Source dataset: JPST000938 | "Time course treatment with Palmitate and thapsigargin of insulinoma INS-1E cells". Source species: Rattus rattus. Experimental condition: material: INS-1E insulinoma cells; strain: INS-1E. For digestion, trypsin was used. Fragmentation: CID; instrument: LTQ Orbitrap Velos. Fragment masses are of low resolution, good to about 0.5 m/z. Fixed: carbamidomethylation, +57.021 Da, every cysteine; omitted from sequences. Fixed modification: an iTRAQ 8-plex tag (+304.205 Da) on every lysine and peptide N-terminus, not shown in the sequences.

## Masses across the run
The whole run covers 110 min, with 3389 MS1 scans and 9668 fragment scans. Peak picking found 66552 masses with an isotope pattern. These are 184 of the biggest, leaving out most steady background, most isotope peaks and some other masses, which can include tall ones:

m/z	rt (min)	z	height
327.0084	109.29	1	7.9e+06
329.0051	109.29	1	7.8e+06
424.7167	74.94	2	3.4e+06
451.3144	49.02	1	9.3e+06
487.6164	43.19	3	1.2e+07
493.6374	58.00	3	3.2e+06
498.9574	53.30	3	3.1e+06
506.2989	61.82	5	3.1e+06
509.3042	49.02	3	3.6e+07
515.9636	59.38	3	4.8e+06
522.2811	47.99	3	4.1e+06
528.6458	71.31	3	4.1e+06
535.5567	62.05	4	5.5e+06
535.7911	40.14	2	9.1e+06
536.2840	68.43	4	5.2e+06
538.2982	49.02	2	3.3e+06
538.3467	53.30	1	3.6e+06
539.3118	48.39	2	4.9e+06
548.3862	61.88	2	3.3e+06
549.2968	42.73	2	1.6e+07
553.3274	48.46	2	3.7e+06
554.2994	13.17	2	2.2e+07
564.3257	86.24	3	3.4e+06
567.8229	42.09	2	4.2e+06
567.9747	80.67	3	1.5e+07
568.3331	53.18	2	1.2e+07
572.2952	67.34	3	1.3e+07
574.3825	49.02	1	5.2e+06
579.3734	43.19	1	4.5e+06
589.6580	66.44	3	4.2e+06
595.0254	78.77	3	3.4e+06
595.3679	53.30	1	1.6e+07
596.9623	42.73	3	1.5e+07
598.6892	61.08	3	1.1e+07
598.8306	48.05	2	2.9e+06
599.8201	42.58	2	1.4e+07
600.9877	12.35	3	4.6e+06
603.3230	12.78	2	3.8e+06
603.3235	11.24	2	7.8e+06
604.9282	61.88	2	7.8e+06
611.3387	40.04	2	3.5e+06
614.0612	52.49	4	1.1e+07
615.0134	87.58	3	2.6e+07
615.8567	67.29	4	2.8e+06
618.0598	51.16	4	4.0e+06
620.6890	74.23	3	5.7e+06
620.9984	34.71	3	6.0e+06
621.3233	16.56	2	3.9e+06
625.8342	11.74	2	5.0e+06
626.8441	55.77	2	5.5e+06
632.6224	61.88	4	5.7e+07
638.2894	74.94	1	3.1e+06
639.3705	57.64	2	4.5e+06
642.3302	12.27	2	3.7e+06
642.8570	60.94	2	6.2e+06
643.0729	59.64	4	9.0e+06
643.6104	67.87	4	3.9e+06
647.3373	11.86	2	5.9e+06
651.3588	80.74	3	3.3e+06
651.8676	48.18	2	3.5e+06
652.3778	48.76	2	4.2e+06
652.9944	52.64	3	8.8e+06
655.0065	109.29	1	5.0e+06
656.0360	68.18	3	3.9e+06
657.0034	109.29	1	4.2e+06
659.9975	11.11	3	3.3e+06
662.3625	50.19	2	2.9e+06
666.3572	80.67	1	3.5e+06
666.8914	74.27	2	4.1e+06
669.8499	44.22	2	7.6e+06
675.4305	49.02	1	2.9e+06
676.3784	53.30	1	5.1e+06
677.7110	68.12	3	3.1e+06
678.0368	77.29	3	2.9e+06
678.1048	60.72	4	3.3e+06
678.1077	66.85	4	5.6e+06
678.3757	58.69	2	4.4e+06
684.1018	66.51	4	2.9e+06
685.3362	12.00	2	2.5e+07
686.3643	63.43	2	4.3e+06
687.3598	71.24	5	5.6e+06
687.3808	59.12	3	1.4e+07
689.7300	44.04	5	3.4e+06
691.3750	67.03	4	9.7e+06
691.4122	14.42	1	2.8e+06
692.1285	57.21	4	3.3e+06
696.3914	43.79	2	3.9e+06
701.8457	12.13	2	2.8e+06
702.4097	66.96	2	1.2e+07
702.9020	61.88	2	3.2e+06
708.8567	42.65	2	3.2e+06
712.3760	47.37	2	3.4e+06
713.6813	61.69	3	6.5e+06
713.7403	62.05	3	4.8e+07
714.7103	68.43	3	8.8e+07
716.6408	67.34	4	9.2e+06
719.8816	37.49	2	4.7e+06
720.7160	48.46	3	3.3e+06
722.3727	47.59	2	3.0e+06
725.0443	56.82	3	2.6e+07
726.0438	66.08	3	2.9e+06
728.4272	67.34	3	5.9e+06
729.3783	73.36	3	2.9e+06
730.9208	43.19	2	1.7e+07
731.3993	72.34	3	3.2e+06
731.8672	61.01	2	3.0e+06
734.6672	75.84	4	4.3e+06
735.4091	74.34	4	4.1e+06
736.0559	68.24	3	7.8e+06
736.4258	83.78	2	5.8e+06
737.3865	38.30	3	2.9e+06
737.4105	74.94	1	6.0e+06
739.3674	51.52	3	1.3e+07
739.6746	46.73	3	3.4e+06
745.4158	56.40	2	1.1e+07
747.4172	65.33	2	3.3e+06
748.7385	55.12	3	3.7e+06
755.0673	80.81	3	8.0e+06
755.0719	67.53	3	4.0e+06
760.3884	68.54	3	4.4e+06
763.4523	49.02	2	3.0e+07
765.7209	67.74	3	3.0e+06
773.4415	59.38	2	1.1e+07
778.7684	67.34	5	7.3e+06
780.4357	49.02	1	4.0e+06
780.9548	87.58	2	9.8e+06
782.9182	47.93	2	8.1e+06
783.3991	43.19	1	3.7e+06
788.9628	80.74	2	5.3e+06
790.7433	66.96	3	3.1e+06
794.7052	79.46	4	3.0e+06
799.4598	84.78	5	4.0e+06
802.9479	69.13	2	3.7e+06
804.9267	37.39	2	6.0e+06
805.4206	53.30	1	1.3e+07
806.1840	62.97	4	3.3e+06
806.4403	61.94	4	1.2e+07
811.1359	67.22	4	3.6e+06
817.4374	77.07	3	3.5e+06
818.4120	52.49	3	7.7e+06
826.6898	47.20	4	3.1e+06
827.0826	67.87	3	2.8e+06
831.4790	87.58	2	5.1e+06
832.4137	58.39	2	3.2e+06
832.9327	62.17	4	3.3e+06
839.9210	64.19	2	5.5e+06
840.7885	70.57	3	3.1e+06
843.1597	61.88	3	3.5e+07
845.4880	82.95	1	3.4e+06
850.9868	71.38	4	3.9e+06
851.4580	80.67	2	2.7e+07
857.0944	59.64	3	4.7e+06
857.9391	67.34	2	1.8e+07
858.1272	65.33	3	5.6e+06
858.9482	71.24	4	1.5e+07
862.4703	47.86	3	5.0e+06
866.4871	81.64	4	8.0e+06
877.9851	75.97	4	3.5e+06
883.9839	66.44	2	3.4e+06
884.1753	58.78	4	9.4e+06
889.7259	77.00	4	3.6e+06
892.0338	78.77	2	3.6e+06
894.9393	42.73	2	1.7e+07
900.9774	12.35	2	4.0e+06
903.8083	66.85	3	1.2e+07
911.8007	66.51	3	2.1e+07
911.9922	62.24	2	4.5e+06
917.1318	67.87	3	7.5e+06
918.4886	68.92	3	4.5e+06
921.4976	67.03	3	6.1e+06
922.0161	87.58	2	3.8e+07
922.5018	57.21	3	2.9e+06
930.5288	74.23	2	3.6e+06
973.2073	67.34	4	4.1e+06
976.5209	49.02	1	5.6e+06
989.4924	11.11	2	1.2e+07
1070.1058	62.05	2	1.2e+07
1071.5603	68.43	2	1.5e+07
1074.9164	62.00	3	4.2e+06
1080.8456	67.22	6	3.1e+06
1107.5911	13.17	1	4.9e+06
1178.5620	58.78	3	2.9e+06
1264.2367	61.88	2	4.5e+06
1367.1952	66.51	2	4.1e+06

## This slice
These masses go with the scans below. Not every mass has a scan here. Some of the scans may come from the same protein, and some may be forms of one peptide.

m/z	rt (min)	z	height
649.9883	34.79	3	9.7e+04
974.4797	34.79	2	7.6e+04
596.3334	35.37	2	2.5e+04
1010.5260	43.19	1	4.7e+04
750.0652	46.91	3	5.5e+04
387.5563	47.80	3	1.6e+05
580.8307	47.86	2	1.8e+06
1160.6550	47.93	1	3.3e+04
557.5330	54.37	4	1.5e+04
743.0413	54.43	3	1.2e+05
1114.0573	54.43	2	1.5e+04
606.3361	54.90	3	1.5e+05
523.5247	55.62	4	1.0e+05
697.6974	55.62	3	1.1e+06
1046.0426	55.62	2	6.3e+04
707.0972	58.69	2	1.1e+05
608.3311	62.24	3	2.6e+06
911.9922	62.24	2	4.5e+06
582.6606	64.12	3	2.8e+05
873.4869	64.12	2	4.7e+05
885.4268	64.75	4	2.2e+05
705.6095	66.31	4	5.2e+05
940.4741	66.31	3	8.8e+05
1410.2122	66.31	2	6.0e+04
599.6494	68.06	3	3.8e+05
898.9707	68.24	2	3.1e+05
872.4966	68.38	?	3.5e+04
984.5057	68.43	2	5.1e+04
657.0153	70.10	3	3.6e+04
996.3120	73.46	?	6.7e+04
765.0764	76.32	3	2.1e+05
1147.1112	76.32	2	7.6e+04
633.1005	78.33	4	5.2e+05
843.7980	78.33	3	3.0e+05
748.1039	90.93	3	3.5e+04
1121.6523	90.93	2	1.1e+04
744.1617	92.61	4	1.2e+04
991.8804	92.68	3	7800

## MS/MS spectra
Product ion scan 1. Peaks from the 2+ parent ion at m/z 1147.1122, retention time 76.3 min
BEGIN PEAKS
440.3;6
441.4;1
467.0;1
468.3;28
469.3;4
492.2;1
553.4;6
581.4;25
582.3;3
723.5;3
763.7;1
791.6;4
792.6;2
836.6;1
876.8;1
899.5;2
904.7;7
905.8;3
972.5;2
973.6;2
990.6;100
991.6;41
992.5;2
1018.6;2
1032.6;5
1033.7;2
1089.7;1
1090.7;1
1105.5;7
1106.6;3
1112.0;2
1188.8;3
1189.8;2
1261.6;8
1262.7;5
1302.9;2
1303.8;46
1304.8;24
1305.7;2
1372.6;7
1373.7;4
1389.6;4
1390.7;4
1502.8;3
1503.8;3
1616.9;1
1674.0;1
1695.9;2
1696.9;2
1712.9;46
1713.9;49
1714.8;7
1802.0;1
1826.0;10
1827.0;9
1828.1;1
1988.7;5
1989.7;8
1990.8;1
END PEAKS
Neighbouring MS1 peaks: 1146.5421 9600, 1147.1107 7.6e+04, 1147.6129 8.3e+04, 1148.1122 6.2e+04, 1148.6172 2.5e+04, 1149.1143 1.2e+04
Fragment ions: 440.3 is a1 | 468.3 is b1 | 469.3 is b1 13C | 492.2 is y4 | 581.4 is b2 | 582.3 is b2 13C | 791.6 is b4 | 792.6 is b4 13C | 972.5 is y8-H2O | 973.6 is y8-NH3 | 990.6 is y8 | 991.6 is y8 13C | 1032.6 is b6 | 1033.7 is b6 13C | 1089.7 is b7 | 1105.5 is y9 | 1106.6 is y9 13C | 1188.8 is b8 | 1189.8 is b8 13C | 1261.6 is y11 | 1262.7 is y11 13C | 1303.8 is b9 | 1304.8 is b9 13C | 1372.6 is y12-NH3 | 1373.7 is y12-NH3 13C | 1389.6 is y12 | 1390.7 is y12 13C | 1502.8 is y13 | 1503.8 is y13 13C | 1674.0 is b12 | 1712.9 is y15 | 1713.9 is y15 13C | 1802.0 is b13 | 1826.0 is y16 | 1827.0 is y16 13C
Match: YIPLIQGVDPCLQTESR
Confidence in the match: very high, 99%
Source protein: Disco-interacting protein 2 homolog A (Dip2a, F1LZ43, Rattus norvegicus)

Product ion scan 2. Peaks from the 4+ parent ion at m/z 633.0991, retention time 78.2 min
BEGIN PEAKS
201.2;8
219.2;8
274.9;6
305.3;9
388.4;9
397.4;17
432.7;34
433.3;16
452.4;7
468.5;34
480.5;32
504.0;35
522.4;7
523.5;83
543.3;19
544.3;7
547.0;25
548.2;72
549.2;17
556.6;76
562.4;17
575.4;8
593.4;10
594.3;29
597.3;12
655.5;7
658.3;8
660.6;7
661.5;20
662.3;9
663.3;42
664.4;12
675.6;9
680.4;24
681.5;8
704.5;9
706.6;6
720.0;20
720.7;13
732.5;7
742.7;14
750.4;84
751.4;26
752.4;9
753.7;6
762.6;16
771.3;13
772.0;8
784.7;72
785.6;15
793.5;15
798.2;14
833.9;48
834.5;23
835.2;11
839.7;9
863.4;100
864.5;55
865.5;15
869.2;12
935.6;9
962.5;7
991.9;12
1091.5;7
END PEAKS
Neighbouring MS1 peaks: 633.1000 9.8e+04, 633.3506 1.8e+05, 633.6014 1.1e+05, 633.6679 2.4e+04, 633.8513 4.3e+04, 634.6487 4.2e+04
Fragment ions: 274.9 is y4²⁺ | 397.4 is b4²⁺ | 452.4 is b1 | 468.5 is b6²⁺ | 504.0 is b7²⁺ | 548.2 is y4 | 549.2 is y4 13C | 663.3 is y5 | 664.4 is y5 13C | 680.4 is b3 | 681.5 is b3 13C | 720.0 is b8²⁺ | 750.4 is y6 | 751.4 is y6 13C | 753.7 is y10-H2O²⁺ | 762.6 is y10²⁺ | 784.7 is b9²⁺ | 793.5 is b4 | 798.2 is y11²⁺ | 833.9 is y12²⁺ or b10²⁺ | 863.4 is y7 | 869.2 is y13²⁺ | 935.6 is b6 | 962.5 is y8 | 991.9 is b13²⁺ | 1091.5 is y9
Match: FIDIAAAKEVLSDPEM(ox)R
Confidence in the match: very high, 99%
Source protein: DnaJ homolog subfamily C member 3 (Dnajc3, Q9R0T3, Rattus norvegicus)

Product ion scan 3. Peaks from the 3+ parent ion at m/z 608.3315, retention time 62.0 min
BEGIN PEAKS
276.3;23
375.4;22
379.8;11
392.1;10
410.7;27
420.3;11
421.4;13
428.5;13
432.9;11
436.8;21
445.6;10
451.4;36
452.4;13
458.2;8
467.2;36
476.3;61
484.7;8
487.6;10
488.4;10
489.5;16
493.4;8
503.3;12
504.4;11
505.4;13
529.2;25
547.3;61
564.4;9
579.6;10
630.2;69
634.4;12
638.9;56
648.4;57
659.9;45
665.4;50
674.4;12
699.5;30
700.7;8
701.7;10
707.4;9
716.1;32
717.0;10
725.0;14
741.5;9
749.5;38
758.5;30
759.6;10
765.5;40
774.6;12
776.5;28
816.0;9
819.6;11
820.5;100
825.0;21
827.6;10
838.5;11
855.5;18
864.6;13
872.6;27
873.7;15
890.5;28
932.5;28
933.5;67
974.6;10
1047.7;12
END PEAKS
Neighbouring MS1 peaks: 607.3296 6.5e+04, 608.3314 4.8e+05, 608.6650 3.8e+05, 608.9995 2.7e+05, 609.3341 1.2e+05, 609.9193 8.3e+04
Fragment ions: 276.3 is y2 | 375.4 is y3 | 476.3 is y4 | 505.4 is b2 | 547.3 is y5 | 630.2 is b9-H2O²⁺ | 634.4 is b3 | 638.9 is b9²⁺ | 648.4 is y6 | 659.9 is y12²⁺ | 665.4 is b10-H2O²⁺ | 674.4 is b10²⁺ | 716.1 is b11-H2O²⁺ or y13²⁺ | 725.0 is b11²⁺ | 749.5 is b4 | 765.5 is b12-H2O²⁺ | 774.6 is b12²⁺ | 776.5 is y7 | 816.0 is b13-H2O²⁺ | 820.5 is b5 | 825.0 is b13²⁺ | 890.5 is y8 | 933.5 is b6 | 1047.7 is b7
Match: SLEDALNQTATVTR
Confidence in the match: very high, 99%
Source protein: MICOS complex subunit Mic60 (Immt, Q3KR86, Rattus norvegicus)

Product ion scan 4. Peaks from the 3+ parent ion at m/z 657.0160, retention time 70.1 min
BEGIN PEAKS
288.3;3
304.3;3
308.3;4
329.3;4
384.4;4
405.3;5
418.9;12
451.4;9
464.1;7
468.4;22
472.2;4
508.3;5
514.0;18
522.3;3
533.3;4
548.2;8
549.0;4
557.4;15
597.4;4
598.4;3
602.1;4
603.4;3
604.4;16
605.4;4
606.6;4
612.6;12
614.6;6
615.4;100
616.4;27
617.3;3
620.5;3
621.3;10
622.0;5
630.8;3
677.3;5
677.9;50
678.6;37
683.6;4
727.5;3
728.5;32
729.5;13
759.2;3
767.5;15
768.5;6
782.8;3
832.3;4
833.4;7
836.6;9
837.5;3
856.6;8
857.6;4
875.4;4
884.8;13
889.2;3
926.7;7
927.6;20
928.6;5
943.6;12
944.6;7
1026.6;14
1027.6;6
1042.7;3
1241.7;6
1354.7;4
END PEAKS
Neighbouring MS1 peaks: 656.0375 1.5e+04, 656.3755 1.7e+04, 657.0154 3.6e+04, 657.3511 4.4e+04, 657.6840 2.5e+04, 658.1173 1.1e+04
Fragment ions: 304.3 is y2 | 308.3 is y5²⁺ | 405.3 is y3 | 514.0 is b6²⁺ | 533.3 is b2 | 557.4 is b7²⁺ | 597.4 is y5-H2O | 602.1 is y10²⁺ | 604.4 is b3 | 605.4 is b3 13C | 612.6 is b8-H2O²⁺ | 615.4 is y5 | 616.4 is y5 13C | 621.3 is b8²⁺ | 677.9 is b9²⁺ | 683.6 is y11²⁺ | 728.5 is y6 | 729.5 is y6 13C | 767.5 is b4 | 768.5 is b4 13C | 856.6 is y7 | 857.6 is y7 13C | 889.2 is b13-H2O²⁺ | 927.6 is b5 | 928.6 is b5 13C | 943.6 is y8 | 944.6 is y8 13C | 1026.6 is b6 | 1027.6 is b6 13C | 1042.7 is y9 | 1241.7 is b8 | 1354.7 is b9
Match: DLAYCVSQLPLTER
Confidence in the match: very high, 99%
Source protein: Condensin complex subunit 1 (Ncapd2, A6ILS7, Rattus norvegicus)

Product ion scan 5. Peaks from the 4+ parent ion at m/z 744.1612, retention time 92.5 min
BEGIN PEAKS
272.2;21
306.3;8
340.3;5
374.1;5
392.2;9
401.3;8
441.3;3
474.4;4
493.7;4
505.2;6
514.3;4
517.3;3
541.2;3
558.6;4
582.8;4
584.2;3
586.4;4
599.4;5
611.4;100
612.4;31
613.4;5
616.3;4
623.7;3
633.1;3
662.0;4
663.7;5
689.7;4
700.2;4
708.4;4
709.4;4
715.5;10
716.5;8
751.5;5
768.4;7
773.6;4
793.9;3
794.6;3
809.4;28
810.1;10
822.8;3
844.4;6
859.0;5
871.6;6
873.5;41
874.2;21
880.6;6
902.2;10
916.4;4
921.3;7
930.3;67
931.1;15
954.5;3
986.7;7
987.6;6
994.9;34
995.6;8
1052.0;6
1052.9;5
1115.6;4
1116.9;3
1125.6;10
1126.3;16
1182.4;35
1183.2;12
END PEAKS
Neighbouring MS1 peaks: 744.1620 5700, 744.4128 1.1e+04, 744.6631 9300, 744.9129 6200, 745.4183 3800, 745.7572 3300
Fragment ions: 272.2 is y2 | 401.3 is y3 | 514.3 is y4 | 611.4 is y5 | 612.4 is y5 13C | 768.4 is b5 | 773.6 is b12²⁺ | 809.4 is b13²⁺ | 873.5 is b14²⁺ | 930.3 is b15²⁺ | 986.7 is y8 | 994.9 is b16²⁺ | 1115.6 is y9 | 1125.6 is b18²⁺ | 1182.4 is b19²⁺
Match: GPPIVLEATLHLAEIEDM(ox)LPLEPR
Confidence in the match: very high, 99%
Source protein: Inactive tyrosine-protein kinase 7 (Ptk7, A0A8I6ALM9, Rattus norvegicus)

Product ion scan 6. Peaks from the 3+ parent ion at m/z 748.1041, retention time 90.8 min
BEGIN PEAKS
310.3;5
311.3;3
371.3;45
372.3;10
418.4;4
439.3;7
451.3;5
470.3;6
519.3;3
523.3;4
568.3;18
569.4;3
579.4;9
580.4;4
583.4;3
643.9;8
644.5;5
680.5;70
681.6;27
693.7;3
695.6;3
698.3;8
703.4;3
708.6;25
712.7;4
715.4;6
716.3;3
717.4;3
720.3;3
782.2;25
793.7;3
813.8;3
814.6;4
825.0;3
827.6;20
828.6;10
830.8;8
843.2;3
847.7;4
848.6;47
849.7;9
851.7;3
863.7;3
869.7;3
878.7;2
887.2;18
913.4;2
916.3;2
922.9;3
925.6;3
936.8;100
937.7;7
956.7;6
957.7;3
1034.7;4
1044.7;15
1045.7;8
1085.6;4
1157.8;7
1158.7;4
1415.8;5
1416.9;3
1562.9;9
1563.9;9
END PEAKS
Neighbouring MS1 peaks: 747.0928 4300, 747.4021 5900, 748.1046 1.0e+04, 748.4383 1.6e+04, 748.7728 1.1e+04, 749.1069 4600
Fragment ions: 371.3 is y3 | 372.3 is y3 13C | 418.4 is b1 | 470.3 is y4 | 519.3 is b2 | 579.4 is b8²⁺ | 583.4 is y5 | 643.9 is b9²⁺ | 680.5 is y6 | 681.6 is y6 13C | 708.6 is b10²⁺ | 782.2 is b11²⁺ | 827.6 is y7 | 828.6 is y7 13C | 848.6 is b5 | 849.7 is b5 13C | 887.2 is b13²⁺ | 936.8 is b14²⁺ | 956.7 is y8 | 957.7 is y8 13C | 1034.7 is b16²⁺ | 1044.7 is b7 | 1045.7 is b7 13C | 1085.6 is y9 | 1157.8 is b8 | 1158.7 is b8 13C | 1415.8 is b10 | 1416.9 is b10 13C | 1562.9 is b11 | 1563.9 is b11 13C
Match: LTSEIPVLEEFPLVPVR
Confidence in the match: very high, 99%
Source protein: DNA polymerase epsilon catalytic subunit (Pole, D3Z8X4, Rattus norvegicus)

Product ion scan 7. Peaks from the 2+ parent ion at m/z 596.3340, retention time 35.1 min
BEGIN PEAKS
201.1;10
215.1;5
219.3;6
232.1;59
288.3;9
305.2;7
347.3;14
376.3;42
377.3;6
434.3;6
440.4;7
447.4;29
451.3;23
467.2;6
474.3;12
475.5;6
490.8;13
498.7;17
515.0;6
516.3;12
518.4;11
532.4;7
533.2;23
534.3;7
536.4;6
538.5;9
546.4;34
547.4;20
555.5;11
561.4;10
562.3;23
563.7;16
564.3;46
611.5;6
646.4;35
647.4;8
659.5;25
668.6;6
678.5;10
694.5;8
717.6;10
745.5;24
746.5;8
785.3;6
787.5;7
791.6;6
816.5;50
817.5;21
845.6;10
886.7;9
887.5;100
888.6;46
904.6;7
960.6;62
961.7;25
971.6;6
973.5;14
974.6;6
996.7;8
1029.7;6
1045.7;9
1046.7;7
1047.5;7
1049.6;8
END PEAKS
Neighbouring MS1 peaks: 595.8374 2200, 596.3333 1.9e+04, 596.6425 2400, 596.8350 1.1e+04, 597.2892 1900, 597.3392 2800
Fragment ions: 215.1 is y2-NH3 | 232.1 is y2 | 347.3 is y3 | 376.3 is b1 | 377.3 is b1 13C | 447.4 is b2 | 516.3 is y5-NH3 | 518.4 is a3 | 533.2 is y5 | 534.3 is y5 13C | 546.4 is b3 | 646.4 is y6 | 647.4 is y6 13C | 659.5 is b4 | 745.5 is y7 | 746.5 is y7 13C | 816.5 is y8 | 817.5 is y8 13C | 845.6 is b6 | 960.6 is b7 | 961.7 is b7 13C
Match: AAVLGEN(deam)GR
Confidence in the match: very high, 99%
Source protein: RALY heterogeneous nuclear ribonucleoprotein (Raly, E9PTI6, Rattus norvegicus)

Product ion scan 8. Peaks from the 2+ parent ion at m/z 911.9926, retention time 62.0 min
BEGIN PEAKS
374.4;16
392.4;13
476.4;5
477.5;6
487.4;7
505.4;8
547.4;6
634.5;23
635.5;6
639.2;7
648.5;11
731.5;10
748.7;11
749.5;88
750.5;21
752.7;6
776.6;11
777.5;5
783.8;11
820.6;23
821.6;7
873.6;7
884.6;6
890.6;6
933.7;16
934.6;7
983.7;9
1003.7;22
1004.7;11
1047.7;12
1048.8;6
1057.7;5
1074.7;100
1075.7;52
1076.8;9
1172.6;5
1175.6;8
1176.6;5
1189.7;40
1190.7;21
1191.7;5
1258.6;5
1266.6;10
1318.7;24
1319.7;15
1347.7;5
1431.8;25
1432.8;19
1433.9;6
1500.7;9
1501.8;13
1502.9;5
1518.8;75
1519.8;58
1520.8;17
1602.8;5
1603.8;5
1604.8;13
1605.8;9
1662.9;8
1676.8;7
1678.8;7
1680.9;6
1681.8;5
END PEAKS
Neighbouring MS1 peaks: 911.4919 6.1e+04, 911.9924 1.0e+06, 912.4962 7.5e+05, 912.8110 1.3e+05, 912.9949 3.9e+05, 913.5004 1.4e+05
The same neutral mass as scan 3, in a different charge state and at about the same time. The peaks in common include scan 3's b5, b6, b7, y4, y5, y6, y7 and y8.
Fragment ions: 392.4 is b1 | 476.4 is y4 | 477.5 is a2 | 487.4 is b2-H2O | 505.4 is b2 | 547.4 is y5 | 634.5 is b3 | 635.5 is b3 13C | 648.5 is y6 | 731.5 is b4-H2O | 749.5 is b4 | 750.5 is b4 13C | 776.6 is y7 | 777.5 is y7 13C | 820.6 is b5 | 821.6 is b5 13C | 873.6 is y8-NH3 | 890.6 is y8 | 933.7 is b6 | 934.6 is b6 13C | 1003.7 is y9 | 1004.7 is y9 13C | 1047.7 is b7 | 1048.8 is b7 13C | 1057.7 is y10-NH3 | 1074.7 is y10 | 1075.7 is y10 13C | 1172.6 is y11-NH3 | 1175.6 is b8 | 1176.6 is b8 13C | 1189.7 is y11 | 1190.7 is y11 13C | 1318.7 is y12 | 1319.7 is y12 13C | 1347.7 is b10 | 1431.8 is y13 | 1432.8 is y13 13C
Match: SLEDALNQTATVTR
Confidence in the match: very high, 99%
Source protein: MICOS complex subunit Mic60 (Immt, Q3KR86, Rattus norvegicus)

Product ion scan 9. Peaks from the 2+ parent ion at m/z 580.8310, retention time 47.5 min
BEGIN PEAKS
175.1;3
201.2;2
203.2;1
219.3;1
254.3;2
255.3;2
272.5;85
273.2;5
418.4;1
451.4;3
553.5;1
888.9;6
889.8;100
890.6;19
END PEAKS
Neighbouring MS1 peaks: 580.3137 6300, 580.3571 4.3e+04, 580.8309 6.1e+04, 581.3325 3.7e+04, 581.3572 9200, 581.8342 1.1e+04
Fragment ions: 175.1 is y1 | 254.3 is y2-H2O | 272.5 is y2 | 418.4 is b1 | 889.8 is b5
Match: IENLDPR
Confidence in the match: high, 90%
Source protein: Family with sequence similarity 120 member A (Fam120a, D4AB03, Rattus norvegicus)

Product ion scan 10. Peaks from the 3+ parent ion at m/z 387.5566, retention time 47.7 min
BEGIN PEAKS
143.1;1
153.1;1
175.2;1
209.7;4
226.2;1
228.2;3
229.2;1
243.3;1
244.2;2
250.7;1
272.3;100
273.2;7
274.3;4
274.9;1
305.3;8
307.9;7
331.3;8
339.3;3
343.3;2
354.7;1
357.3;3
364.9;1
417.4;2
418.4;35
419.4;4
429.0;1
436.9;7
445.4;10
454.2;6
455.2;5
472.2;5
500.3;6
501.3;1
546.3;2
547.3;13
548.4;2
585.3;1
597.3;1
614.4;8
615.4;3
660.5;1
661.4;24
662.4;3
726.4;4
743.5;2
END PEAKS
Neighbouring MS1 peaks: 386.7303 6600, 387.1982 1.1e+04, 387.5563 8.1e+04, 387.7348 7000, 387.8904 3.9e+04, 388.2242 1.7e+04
Fragment ions: 272.3 is y2 | 307.9 is y5²⁺ | 331.3 is b3²⁺ | 418.4 is b1 | 419.4 is b1 13C | 445.4 is b5²⁺ | 500.3 is y4 | 501.3 is y4 13C | 547.3 is b2 | 548.4 is b2 13C | 614.4 is y5 | 615.4 is y5 13C | 661.4 is b3 | 662.4 is b3 13C | 726.4 is y6-NH3
Match: IENLDPR
Confidence in the match: high, 95%
Source protein: Family with sequence similarity 120 member A (Fam120a, D4AB03, Rattus norvegicus)

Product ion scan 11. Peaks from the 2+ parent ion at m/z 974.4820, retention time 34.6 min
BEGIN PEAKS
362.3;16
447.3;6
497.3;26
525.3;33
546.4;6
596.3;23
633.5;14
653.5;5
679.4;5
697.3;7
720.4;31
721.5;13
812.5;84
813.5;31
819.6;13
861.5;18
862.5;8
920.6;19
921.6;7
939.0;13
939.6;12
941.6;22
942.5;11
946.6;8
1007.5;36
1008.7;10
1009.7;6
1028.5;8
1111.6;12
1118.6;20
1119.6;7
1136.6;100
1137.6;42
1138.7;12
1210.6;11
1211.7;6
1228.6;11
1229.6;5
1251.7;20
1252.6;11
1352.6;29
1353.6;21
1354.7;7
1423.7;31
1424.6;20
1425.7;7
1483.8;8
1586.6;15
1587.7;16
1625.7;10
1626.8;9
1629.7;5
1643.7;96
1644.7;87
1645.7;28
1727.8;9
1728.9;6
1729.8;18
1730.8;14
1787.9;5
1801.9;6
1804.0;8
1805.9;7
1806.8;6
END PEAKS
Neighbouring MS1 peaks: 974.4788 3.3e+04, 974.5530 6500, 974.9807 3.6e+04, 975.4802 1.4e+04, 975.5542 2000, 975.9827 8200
Fragment ions: 362.3 is b1 | 447.3 is y4 | 497.3 is a2 | 525.3 is b2 | 546.4 is y5 | 596.3 is b3 | 633.5 is y6 | 679.4 is b4-H2O | 697.3 is b4 | 720.4 is y7 | 721.5 is y7 13C | 812.5 is b5 | 813.5 is b5 13C | 819.6 is y8 | 920.6 is y9 | 921.6 is y9 13C | 941.6 is b6 | 942.5 is b6 13C | 1007.5 is y10 | 1008.7 is y10 13C | 1028.5 is b7 | 1111.6 is b8-H2O | 1118.6 is y11-H2O | 1136.6 is y11 | 1137.6 is y11 13C | 1210.6 is b9-H2O | 1211.7 is b9-H2O 13C | 1228.6 is b9 | 1229.6 is b9 13C | 1251.7 is y12 | 1252.6 is y12 13C | 1352.6 is y13 | 1353.6 is y13 13C | 1423.7 is y14 | 1424.6 is y14 13C | 1483.8 is b12-H2O | 1586.6 is y15 | 1587.7 is y15 13C | 1629.7 is b13
Match: GYATDESTVSSVQGSR
Confidence in the match: very high, 99%
Source protein: RNA-binding protein FXR1 (Fxr1, Q5XI81, Rattus norvegicus)

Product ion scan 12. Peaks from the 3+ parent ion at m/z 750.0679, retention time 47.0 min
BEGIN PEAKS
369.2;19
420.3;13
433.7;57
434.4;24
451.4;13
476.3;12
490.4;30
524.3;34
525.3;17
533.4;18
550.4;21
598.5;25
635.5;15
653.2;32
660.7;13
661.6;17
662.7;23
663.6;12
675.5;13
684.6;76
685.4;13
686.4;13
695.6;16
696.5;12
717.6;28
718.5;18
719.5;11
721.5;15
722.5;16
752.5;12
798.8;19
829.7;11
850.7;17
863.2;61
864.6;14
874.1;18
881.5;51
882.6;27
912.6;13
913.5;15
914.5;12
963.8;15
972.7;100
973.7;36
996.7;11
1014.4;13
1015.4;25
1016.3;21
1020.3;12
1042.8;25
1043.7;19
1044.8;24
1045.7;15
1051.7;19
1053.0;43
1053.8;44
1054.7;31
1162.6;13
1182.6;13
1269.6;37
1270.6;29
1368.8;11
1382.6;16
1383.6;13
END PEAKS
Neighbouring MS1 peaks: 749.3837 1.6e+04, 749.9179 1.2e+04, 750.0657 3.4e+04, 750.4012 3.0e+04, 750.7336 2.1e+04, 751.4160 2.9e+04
Fragment ions: 369.2 is b1²⁺ | 433.7 is b2²⁺ | 524.3 is y4 | 598.5 is b5²⁺ | 635.5 is y11²⁺ | 653.2 is y5 | 675.5 is b7-H2O²⁺ | 684.6 is b7²⁺ | 752.5 is y6 | 798.8 is b9²⁺ | 863.2 is b10²⁺ | 881.5 is y7 | 882.6 is y7 13C | 912.6 is b11²⁺ | 996.7 is y8 | 1053.8 is y9 | 1054.7 is y9 13C | 1182.6 is y10 | 1269.6 is y11 | 1270.6 is y11 13C | 1382.6 is y12 | 1383.6 is y12 13C
Match: KEISEGDEVEVYSR
Confidence in the match: very high, 99%
Source protein: RNA-binding protein FXR1 (Fxr1, Q5XI81, Rattus norvegicus)

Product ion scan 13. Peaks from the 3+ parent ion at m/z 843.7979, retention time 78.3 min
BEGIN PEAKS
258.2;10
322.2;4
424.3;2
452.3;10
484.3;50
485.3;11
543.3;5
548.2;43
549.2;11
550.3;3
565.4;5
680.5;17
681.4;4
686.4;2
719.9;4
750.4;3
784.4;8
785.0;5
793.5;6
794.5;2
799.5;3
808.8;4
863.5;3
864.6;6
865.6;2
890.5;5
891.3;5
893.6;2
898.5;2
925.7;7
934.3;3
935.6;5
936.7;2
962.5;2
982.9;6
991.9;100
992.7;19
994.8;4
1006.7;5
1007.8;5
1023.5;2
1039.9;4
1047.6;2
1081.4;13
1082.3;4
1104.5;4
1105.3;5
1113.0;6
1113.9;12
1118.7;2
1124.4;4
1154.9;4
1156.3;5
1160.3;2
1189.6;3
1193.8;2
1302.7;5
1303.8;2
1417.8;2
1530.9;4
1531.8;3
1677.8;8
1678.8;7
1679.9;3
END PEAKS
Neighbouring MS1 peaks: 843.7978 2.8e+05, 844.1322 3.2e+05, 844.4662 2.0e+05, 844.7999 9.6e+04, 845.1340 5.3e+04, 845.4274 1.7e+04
The same neutral mass as scan 2, in a different charge state and at about the same time. Shared peaks include scan 2's b6, b8²⁺, b9²⁺, b13²⁺, y4, y6, y7 and y8.
Fragment ions: 322.2 is y2 | 424.3 is a1 | 452.3 is b1 | 548.2 is y4 | 549.2 is y4 13C | 565.4 is b2 | 680.5 is b3 | 681.4 is b3 13C | 719.9 is b8²⁺ | 750.4 is y6 | 784.4 is b9²⁺ | 793.5 is b4 | 794.5 is b4 13C | 863.5 is y7 | 864.6 is b5 | 865.6 is b5 13C | 890.5 is b11²⁺ | 934.3 is b12²⁺ | 935.6 is b6 | 936.7 is b6 13C | 962.5 is y8 | 991.9 is b13²⁺ | 1006.7 is b7
Match: FIDIAAAKEVLSDPEM(ox)R
Confidence in the match: very high, 99%
Source protein: DnaJ homolog subfamily C member 3 (Dnajc3, Q9R0T3, Rattus norvegicus)

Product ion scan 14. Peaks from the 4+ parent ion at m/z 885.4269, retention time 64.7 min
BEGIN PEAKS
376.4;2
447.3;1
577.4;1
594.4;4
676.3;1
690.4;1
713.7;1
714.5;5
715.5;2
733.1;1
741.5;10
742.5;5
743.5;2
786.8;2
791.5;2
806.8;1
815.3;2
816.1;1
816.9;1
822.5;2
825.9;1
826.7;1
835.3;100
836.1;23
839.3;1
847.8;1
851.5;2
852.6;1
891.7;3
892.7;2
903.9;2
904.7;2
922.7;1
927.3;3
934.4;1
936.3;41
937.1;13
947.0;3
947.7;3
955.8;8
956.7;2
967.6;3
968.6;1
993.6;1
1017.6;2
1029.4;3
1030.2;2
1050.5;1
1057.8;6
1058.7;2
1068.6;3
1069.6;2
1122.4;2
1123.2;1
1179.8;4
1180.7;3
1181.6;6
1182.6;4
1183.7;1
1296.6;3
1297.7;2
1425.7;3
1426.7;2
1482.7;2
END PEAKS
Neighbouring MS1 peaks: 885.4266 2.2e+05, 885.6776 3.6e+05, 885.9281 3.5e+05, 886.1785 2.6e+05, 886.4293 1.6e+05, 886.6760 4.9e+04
Fragment ions: 376.4 is b1 | 594.4 is b3 | 714.5 is y6 | 715.5 is y6 13C | 741.5 is b4 | 742.5 is b4 13C | 835.3 is y15²⁺ | 891.7 is y16²⁺ | 936.3 is b14²⁺ | 955.8 is y17²⁺ | 967.6 is b6 | 968.6 is b6 13C | 1029.4 is y18²⁺ | 1057.8 is y19²⁺ | 1068.6 is b7 | 1069.6 is b7 13C | 1122.4 is y20²⁺ | 1179.8 is y21²⁺ | 1181.6 is b8 | 1182.6 is b8 13C | 1296.6 is b9 | 1297.7 is b9 13C | 1425.7 is b10 | 1426.7 is b10 13C
Match: AAM(ox)FPETLDEGM(ox)QIPSTQFDAAHPTNVQR
Confidence in the match: very high, 99%
Source protein: Catenin beta-1 (Ctnnb1, Q9WU82, Rattus norvegicus)

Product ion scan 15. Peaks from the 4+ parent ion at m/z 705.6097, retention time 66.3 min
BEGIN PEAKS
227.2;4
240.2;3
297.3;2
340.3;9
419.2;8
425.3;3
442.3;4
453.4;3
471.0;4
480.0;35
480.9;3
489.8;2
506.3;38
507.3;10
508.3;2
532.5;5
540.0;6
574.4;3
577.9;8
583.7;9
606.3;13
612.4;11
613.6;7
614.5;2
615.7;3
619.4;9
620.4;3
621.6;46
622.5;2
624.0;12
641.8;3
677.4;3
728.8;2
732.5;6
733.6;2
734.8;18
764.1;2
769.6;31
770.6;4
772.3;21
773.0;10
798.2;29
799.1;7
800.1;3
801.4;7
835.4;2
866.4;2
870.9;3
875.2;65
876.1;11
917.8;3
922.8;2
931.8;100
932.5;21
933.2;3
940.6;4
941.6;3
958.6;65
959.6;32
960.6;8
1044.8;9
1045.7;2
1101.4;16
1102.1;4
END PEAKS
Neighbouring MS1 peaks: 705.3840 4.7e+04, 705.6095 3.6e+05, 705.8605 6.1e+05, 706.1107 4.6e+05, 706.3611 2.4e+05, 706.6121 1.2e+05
Fragment ions: 419.2 is y3 | 480.0 is y8²⁺ | 506.3 is y4 | 507.3 is y4 13C | 619.4 is y5 | 620.4 is y5 13C | 624.0 is b8²⁺ | 641.8 is y12²⁺ | 732.5 is y6 | 733.6 is y6 13C | 769.6 is b10²⁺ | 798.2 is b11²⁺ | 875.2 is b13²⁺ | 931.8 is b14²⁺ | 940.6 is y8-H2O | 958.6 is y8 | 959.6 is y8 13C | 1044.8 is b16²⁺ | 1101.4 is b17²⁺
Match: EREEETPAYQGPGIPELLSPM(ox)R
Confidence in the match: high, 90%
Source protein: Protein OS-9 (Os9, Q5RKH6, Rattus norvegicus)

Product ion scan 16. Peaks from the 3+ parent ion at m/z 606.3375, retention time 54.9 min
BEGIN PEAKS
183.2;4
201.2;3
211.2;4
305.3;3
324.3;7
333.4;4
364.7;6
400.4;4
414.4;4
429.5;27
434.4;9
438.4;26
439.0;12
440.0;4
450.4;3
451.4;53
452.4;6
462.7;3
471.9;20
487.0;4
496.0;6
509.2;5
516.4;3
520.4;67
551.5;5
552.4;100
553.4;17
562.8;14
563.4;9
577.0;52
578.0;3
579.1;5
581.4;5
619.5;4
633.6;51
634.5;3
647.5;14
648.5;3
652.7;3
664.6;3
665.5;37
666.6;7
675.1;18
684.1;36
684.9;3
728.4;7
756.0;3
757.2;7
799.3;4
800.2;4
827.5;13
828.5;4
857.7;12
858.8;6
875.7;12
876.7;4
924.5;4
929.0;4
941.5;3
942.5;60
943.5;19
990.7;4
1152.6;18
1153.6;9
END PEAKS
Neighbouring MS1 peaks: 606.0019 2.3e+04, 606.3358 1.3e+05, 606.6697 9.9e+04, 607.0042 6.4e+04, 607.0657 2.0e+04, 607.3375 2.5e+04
Fragment ions: 333.4 is y3²⁺ | 429.5 is y5-H2O²⁺ | 434.4 is b1 | 438.4 is y5²⁺ | 451.4 is y1 | 452.4 is y1 13C | 471.9 is b5²⁺ | 496.0 is y6²⁺ | 520.4 is b6²⁺ | 552.4 is y2 | 563.4 is b2-H2O | 577.0 is b7²⁺ | 581.4 is b2 | 633.6 is b8²⁺ | 647.5 is y3-H2O | 665.5 is y3 | 666.6 is y3 13C | 675.1 is b9-H2O²⁺ | 684.1 is b9²⁺ | 728.4 is b3 | 827.5 is b4 | 828.5 is b4 13C | 857.7 is y5-H2O | 858.8 is y5-H2O 13C | 875.7 is y5 | 876.7 is y5 13C | 924.5 is b5-H2O | 942.5 is b5 | 943.5 is b5 13C | 990.7 is y6 | 1152.6 is b7 | 1153.6 is b7 13C
Match: EM(ox)M(ox)VDPLLTK
Confidence in the match: very high, 99%
Source protein: Probable ATP-dependent RNA helicase DHX35 (Dhx35, A0A0G2JTM6, Rattus norvegicus)

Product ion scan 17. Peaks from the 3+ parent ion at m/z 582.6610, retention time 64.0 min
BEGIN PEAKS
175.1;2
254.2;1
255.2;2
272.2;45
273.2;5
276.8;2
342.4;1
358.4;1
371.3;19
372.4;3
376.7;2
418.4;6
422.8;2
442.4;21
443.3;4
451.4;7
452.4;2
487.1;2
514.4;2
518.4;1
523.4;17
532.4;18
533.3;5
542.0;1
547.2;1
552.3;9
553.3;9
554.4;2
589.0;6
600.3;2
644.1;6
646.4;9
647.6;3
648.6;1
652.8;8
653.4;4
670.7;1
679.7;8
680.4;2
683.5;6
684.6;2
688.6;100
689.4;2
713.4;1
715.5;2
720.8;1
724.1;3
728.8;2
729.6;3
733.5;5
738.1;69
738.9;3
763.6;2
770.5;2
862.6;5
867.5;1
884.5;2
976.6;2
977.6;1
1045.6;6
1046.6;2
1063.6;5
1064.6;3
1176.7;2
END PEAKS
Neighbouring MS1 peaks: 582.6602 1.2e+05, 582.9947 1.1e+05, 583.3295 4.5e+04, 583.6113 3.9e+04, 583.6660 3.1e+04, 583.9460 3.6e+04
Fragment ions: 175.1 is y1 | 255.2 is y2-NH3 | 272.2 is y2 | 371.3 is y3 | 372.4 is y3 13C | 418.4 is b1 | 442.4 is y4 | 443.3 is y4 13C | 523.4 is b7-H2O²⁺ | 532.4 is b7²⁺ | 552.3 is y5-H2O | 553.3 is y5-NH3 | 554.4 is y5-NH3 13C | 589.0 is b8²⁺ | 646.4 is b3 | 647.6 is b3 13C | 652.8 is b9²⁺ | 683.5 is y6 | 684.6 is y6 13C | 688.6 is b10²⁺ | 715.5 is b4-H2O | 733.5 is b4 | 738.1 is b11²⁺ | 770.5 is y7 | 862.6 is b5 | 884.5 is y8 | 976.6 is b6 | 977.6 is b6 13C | 1045.6 is b7-H2O | 1063.6 is b7 | 1064.6 is b7 13C | 1176.7 is b8
Match: LDLSENSLQAVPR
Confidence in the match: very high, 99%
Source protein: Slit homolog 1 protein (Slit1, O88279, Rattus norvegicus)

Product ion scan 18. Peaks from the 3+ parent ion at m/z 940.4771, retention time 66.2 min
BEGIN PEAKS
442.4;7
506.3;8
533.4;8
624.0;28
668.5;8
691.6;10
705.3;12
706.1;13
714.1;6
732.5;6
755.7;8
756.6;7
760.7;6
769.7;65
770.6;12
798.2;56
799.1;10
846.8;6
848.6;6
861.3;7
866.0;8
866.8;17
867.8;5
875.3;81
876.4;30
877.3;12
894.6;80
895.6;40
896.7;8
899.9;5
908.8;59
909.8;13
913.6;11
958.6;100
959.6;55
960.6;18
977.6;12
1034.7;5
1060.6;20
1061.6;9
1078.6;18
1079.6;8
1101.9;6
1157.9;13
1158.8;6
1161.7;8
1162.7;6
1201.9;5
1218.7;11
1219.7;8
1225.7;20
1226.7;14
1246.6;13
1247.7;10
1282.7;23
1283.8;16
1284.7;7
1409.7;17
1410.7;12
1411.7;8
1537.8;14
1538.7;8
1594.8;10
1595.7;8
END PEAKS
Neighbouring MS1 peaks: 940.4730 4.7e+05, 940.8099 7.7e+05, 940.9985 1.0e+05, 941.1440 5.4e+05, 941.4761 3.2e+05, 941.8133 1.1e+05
Same neutral mass as scan 15, at another charge and at about the same time. The peaks in common include that scan's b8²⁺, b10²⁺, b11²⁺, b13²⁺, y4, y6 and y8.
Fragment ions: 506.3 is y4 | 624.0 is b8²⁺ | 705.3 is b9²⁺ | 706.1 is y13²⁺ | 732.5 is y6 | 769.7 is b10²⁺ | 798.2 is b11²⁺ | 848.6 is b4 | 866.0 is b13-H2O²⁺ | 875.3 is b13²⁺ | 958.6 is y8 | 959.6 is y8 13C | 977.6 is b5 | 1060.6 is b6-H2O | 1061.6 is b6-H2O 13C | 1078.6 is b6 | 1079.6 is b6 13C | 1157.9 is b18²⁺ | 1218.7 is a8 | 1225.7 is y11 | 1226.7 is y11 13C | 1246.6 is b8 | 1247.7 is b8 13C | 1282.7 is y12 | 1283.8 is y12 13C | 1409.7 is b9 | 1537.8 is b10 | 1538.7 is b10 13C | 1594.8 is b11 | 1595.7 is b11 13C
Match: EREEETPAYQGPGIPELLSPM(ox)R
Confidence in the match: very high, 99%
Source protein: Protein OS-9 (Os9, Q5RKH6, Rattus norvegicus)

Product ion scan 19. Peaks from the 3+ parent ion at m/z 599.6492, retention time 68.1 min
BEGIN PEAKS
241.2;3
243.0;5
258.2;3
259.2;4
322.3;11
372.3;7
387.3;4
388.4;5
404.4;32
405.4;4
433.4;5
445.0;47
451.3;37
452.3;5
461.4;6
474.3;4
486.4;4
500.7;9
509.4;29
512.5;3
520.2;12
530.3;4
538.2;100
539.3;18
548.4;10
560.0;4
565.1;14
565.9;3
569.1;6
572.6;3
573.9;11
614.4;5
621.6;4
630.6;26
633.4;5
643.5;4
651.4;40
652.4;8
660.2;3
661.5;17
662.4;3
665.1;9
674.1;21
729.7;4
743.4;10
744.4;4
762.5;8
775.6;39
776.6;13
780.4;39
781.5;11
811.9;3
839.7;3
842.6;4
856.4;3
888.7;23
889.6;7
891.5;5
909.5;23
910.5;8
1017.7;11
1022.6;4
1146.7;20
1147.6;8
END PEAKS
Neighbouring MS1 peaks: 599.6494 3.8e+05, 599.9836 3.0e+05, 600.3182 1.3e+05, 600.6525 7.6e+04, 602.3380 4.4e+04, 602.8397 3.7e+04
Fragment ions: 322.3 is y2 | 404.4 is b1 | 405.4 is b1 13C | 445.0 is b6²⁺ | 451.3 is y3 | 452.3 is y3 13C | 461.4 is b2 | 509.4 is b7²⁺ | 520.2 is y4-H2O | 538.2 is y4 | 539.3 is y4 13C | 548.4 is b3 | 565.1 is b8-H2O²⁺ | 573.9 is b8²⁺ | 630.6 is b9²⁺ | 633.4 is y5-H2O | 643.5 is b4-H2O | 651.4 is y5 | 652.4 is y5 13C | 661.5 is b4 | 662.4 is b4 13C | 665.1 is b10-H2O²⁺ | 674.1 is b10²⁺ | 762.5 is y6-H2O | 775.6 is b5 | 776.6 is b5 13C | 780.4 is y6 | 781.5 is y6 13C | 888.7 is b6 | 889.6 is b6 13C | 891.5 is y7-H2O | 909.5 is y7 | 910.5 is y7 13C | 1017.7 is b7 | 1022.6 is y8 | 1146.7 is b8 | 1147.6 is b8 13C
Match: VGSLNLEELSEM(ox)R
Confidence in the match: very high, 99%
Source protein: Protein OS-9 (Os9, Q5RKH6, Rattus norvegicus)

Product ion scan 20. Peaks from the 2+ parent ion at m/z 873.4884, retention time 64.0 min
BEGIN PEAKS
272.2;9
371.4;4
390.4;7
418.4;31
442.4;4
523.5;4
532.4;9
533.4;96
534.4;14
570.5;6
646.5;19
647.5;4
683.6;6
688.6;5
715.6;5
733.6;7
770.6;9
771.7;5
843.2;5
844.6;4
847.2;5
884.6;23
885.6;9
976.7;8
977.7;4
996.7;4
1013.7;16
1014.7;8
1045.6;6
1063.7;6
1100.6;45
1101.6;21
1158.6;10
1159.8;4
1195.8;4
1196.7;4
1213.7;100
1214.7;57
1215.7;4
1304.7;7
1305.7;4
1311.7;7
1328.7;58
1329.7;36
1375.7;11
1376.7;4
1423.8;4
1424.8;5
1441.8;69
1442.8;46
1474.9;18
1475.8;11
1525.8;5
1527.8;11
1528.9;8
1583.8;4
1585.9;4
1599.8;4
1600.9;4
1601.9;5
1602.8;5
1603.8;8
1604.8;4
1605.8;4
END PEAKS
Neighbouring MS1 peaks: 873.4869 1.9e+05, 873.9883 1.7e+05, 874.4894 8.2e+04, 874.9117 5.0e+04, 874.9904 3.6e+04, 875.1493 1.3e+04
Same neutral mass as scan 17, at another charge and at about the same time. The peaks in common include that scan's b6, b7, y2, y3, y4, y6, y7 and y8.
Fragment ions: 272.2 is y2 | 371.4 is y3 | 390.4 is a1 | 418.4 is b1 | 442.4 is y4 | 533.4 is b2 | 534.4 is b2 13C | 570.5 is y5 | 646.5 is b3 | 647.5 is b3 13C | 683.6 is y6 | 715.6 is b4-H2O | 733.6 is b4 | 770.6 is y7 | 771.7 is y7 13C | 844.6 is b5-H2O | 884.6 is y8 | 885.6 is y8 13C | 976.7 is b6 | 977.7 is b6 13C | 1013.7 is y9 | 1014.7 is y9 13C | 1045.6 is b7-H2O | 1063.7 is b7 | 1100.6 is y10 | 1101.6 is y10 13C | 1158.6 is b8-H2O | 1195.8 is y11-H2O | 1196.7 is y11-NH3 | 1213.7 is y11 | 1214.7 is y11 13C | 1304.7 is b9 | 1305.7 is b9 13C | 1311.7 is y12-NH3 | 1328.7 is y12 | 1329.7 is y12 13C | 1375.7 is b10 | 1376.7 is b10 13C | 1474.9 is b11 | 1475.8 is b11 13C
Match: LDLSENSLQAVPR
Confidence in the match: very high, 99%
Source protein: Slit homolog 1 protein (Slit1, O88279, Rattus norvegicus)

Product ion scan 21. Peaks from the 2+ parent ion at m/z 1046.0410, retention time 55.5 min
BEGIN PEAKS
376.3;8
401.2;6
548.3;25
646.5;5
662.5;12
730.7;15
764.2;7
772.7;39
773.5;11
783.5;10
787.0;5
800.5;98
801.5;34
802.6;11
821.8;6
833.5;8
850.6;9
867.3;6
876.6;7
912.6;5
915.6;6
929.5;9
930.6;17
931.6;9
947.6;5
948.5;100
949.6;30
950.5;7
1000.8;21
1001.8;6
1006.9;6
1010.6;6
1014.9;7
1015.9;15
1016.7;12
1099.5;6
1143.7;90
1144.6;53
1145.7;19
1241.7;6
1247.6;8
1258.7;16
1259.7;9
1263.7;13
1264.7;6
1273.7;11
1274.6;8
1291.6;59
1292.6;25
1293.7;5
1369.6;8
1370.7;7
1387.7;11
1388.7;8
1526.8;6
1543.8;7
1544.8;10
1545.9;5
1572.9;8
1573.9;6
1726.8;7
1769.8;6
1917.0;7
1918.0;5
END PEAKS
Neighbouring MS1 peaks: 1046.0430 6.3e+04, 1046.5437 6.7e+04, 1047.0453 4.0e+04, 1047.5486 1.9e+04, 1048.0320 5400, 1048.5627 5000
Fragment ions: 376.3 is b1 | 548.3 is b3 | 646.5 is b9²⁺ | 730.7 is b11²⁺ | 772.7 is y13²⁺ | 783.5 is y7-NH3 | 787.0 is b12²⁺ | 800.5 is y7 | 801.5 is y7 13C | 833.5 is b5 | 912.6 is y8-NH3 | 929.5 is y8 | 930.6 is b6-H2O | 948.5 is b6 | 949.6 is b6 13C | 1143.7 is y10 | 1144.6 is y10 13C | 1241.7 is y11-NH3 | 1258.7 is y11 | 1259.7 is y11 13C | 1263.7 is a9 | 1273.7 is b9-H2O | 1291.6 is b9 | 1292.6 is b9 13C | 1369.6 is y12-H2O | 1387.7 is y12 | 1526.8 is y13-NH3 | 1543.8 is y13 | 1544.8 is a12 | 1572.9 is b12 | 1573.9 is b12 13C | 1917.0 is b15 | 1918.0 is b15 13C
Match: AGDREDITEPAICALR
Confidence in the match: very high, 99%
Source protein: Catenin beta-1 (Ctnnb1, Q9WU82, Rattus norvegicus)

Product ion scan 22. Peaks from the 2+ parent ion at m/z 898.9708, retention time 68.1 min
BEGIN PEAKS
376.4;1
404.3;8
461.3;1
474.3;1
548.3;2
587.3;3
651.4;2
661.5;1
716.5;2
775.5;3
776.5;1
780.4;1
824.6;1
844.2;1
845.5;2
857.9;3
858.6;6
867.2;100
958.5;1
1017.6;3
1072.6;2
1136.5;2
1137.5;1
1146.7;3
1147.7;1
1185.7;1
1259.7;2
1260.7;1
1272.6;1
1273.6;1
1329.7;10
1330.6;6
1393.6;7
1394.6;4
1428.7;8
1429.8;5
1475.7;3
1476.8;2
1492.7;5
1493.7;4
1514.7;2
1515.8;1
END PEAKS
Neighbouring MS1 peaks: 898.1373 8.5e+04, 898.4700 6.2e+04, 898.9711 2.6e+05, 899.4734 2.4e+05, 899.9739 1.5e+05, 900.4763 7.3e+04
The same neutral mass as scan 19, in a different charge state and at about the same time. Recurring here: that scan's b1, b2, b4, b5, b7 and b8.
Fragment ions: 404.3 is b1 | 461.3 is b2 | 661.5 is b4 | 775.5 is b5 | 776.5 is b5 13C | 1017.6 is b7 | 1136.5 is y9 | 1137.5 is y9 13C | 1146.7 is b8 | 1147.7 is b8 13C | 1259.7 is b9 | 1260.7 is b9 13C | 1329.7 is b10-NH3 | 1330.6 is b10-NH3 13C | 1393.6 is y12 | 1394.6 is y12 13C | 1475.7 is b11 | 1476.8 is b11 13C
Match: VGSLNLEELSEM(ox)R
Confidence in the match: very high, 99%
Source protein: Protein OS-9 (Os9, Q5RKH6, Rattus norvegicus)

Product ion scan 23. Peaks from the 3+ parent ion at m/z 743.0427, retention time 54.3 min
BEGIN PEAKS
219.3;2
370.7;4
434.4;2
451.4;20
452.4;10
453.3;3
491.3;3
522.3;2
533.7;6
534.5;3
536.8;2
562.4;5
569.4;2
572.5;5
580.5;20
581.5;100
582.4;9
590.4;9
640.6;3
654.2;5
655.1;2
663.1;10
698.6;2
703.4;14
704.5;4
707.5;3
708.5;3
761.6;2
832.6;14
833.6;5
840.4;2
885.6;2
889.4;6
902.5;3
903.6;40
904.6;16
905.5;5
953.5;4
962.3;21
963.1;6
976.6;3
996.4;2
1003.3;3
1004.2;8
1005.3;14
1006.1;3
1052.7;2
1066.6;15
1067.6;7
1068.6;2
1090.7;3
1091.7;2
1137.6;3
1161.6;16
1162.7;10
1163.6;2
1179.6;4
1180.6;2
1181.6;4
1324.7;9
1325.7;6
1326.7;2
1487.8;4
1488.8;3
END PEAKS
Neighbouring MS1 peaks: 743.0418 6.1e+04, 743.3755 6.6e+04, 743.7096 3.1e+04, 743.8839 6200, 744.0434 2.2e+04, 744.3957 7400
Fragment ions: 434.4 is y1-NH3 | 451.4 is y1 | 491.3 is b2 | 569.4 is y6²⁺ | 580.5 is y2 | 581.5 is b9²⁺ | 590.4 is b3 | 663.1 is b10²⁺ | 698.6 is y9²⁺ | 703.4 is b4 | 704.5 is b4 13C | 832.6 is b5 | 833.6 is b5 13C | 885.6 is y4-H2O | 903.6 is y4 | 904.6 is y4 13C | 976.6 is b7 | 1066.6 is y5 | 1067.6 is y5 13C | 1090.7 is b8 | 1091.7 is b8 13C | 1137.6 is y6 | 1161.6 is b9 | 1162.7 is b9 13C | 1324.7 is b10 | 1325.7 is b10 13C | 1487.8 is b11 | 1488.8 is b11 13C
Match: GEVLEGSNAYYCEK
Confidence in the match: very high, 99%
Source protein: ubiquitinyl hydrolase 1 (Usp24, A0A8I6A2B7, Rattus norvegicus)

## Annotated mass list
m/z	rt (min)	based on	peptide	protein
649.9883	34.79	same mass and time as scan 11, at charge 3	GYATDESTVSSVQGSR	Fxr1
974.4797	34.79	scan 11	GYATDESTVSSVQGSR	Fxr1
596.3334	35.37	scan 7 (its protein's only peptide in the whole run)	AAVLGEN(deam)GR	Raly (rests on one peptide)
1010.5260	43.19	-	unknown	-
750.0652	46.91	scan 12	KEISEGDEVEVYSR	Fxr1
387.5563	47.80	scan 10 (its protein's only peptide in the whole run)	IENLDPR	Fam120a (rests on one peptide)
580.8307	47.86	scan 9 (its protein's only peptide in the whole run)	IENLDPR	Fam120a (rests on one peptide)
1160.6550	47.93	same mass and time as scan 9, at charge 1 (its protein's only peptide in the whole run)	IENLDPR	Fam120a (rests on one peptide)
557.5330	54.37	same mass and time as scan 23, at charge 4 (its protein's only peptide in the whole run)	GEVLEGSNAYYCEK	Usp24 (rests on one peptide)
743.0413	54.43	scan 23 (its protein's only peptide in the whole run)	GEVLEGSNAYYCEK	Usp24 (rests on one peptide)
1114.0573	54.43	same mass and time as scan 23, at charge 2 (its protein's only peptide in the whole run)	GEVLEGSNAYYCEK	Usp24 (rests on one peptide)
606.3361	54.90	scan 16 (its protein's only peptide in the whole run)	EM(ox)M(ox)VDPLLTK	Dhx35 (rests on one peptide)
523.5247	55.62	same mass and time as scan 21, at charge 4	AGDREDITEPAICALR	Ctnnb1
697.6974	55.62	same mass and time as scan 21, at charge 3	AGDREDITEPAICALR	Ctnnb1
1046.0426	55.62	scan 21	AGDREDITEPAICALR	Ctnnb1
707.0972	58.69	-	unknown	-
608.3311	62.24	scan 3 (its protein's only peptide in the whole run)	SLEDALNQTATVTR	Immt (rests on one peptide)
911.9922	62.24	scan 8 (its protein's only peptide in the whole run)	SLEDALNQTATVTR	Immt (rests on one peptide)
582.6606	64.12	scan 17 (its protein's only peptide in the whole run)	LDLSENSLQAVPR	Slit1 (rests on one peptide)
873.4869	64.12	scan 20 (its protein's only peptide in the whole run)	LDLSENSLQAVPR	Slit1 (rests on one peptide)
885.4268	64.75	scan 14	AAM(ox)FPETLDEGM(ox)QIPSTQFDAAHPTNVQR	Ctnnb1
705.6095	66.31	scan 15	EREEETPAYQGPGIPELLSPM(ox)R	Os9
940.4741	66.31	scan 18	EREEETPAYQGPGIPELLSPM(ox)R	Os9
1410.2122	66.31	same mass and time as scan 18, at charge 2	EREEETPAYQGPGIPELLSPM(ox)R	Os9
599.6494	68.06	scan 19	VGSLNLEELSEM(ox)R	Os9
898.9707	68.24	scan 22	VGSLNLEELSEM(ox)R	Os9
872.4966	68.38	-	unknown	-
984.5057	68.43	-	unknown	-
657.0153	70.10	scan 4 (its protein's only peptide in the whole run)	DLAYCVSQLPLTER	Ncapd2 (rests on one peptide)
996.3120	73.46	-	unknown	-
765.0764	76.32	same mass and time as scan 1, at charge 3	YIPLIQGVDPCLQTESR	Dip2a
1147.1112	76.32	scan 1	YIPLIQGVDPCLQTESR	Dip2a
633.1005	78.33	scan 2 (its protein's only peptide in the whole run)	FIDIAAAKEVLSDPEM(ox)R	Dnajc3 (rests on one peptide)
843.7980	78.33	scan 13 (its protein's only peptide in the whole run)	FIDIAAAKEVLSDPEM(ox)R	Dnajc3 (rests on one peptide)
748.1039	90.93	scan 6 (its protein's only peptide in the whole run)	LTSEIPVLEEFPLVPVR	Pole (rests on one peptide)
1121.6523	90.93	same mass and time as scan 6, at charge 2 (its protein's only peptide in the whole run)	LTSEIPVLEEFPLVPVR	Pole (rests on one peptide)
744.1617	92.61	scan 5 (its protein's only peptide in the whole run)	GPPIVLEATLHLAEIEDM(ox)LPLEPR	Ptk7 (rests on one peptide)
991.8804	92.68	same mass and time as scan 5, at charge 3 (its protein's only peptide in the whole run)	GPPIVLEATLHLAEIEDM(ox)LPLEPR	Ptk7 (rests on one peptide)

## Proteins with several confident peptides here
- Scans 11 and 12: 2 peptides of RNA-binding protein FXR1 (Fxr1, Q5XI81, Rattus norvegicus). These scans cover residues 57-70 and 395-410 of its 568 residues.
- Scans 14 and 21: 2 peptides of Catenin beta-1 (Ctnnb1, Q9WU82, Rattus norvegicus). These scans cover residues 96-124 and 454-469 of its 781 residues.
- Scans 15, 18, 19 and 22: 2 peptides of Protein OS-9 (Os9, Q5RKH6, Rattus norvegicus). These scans cover residues 28-40 and 85-106 of its 666 residues.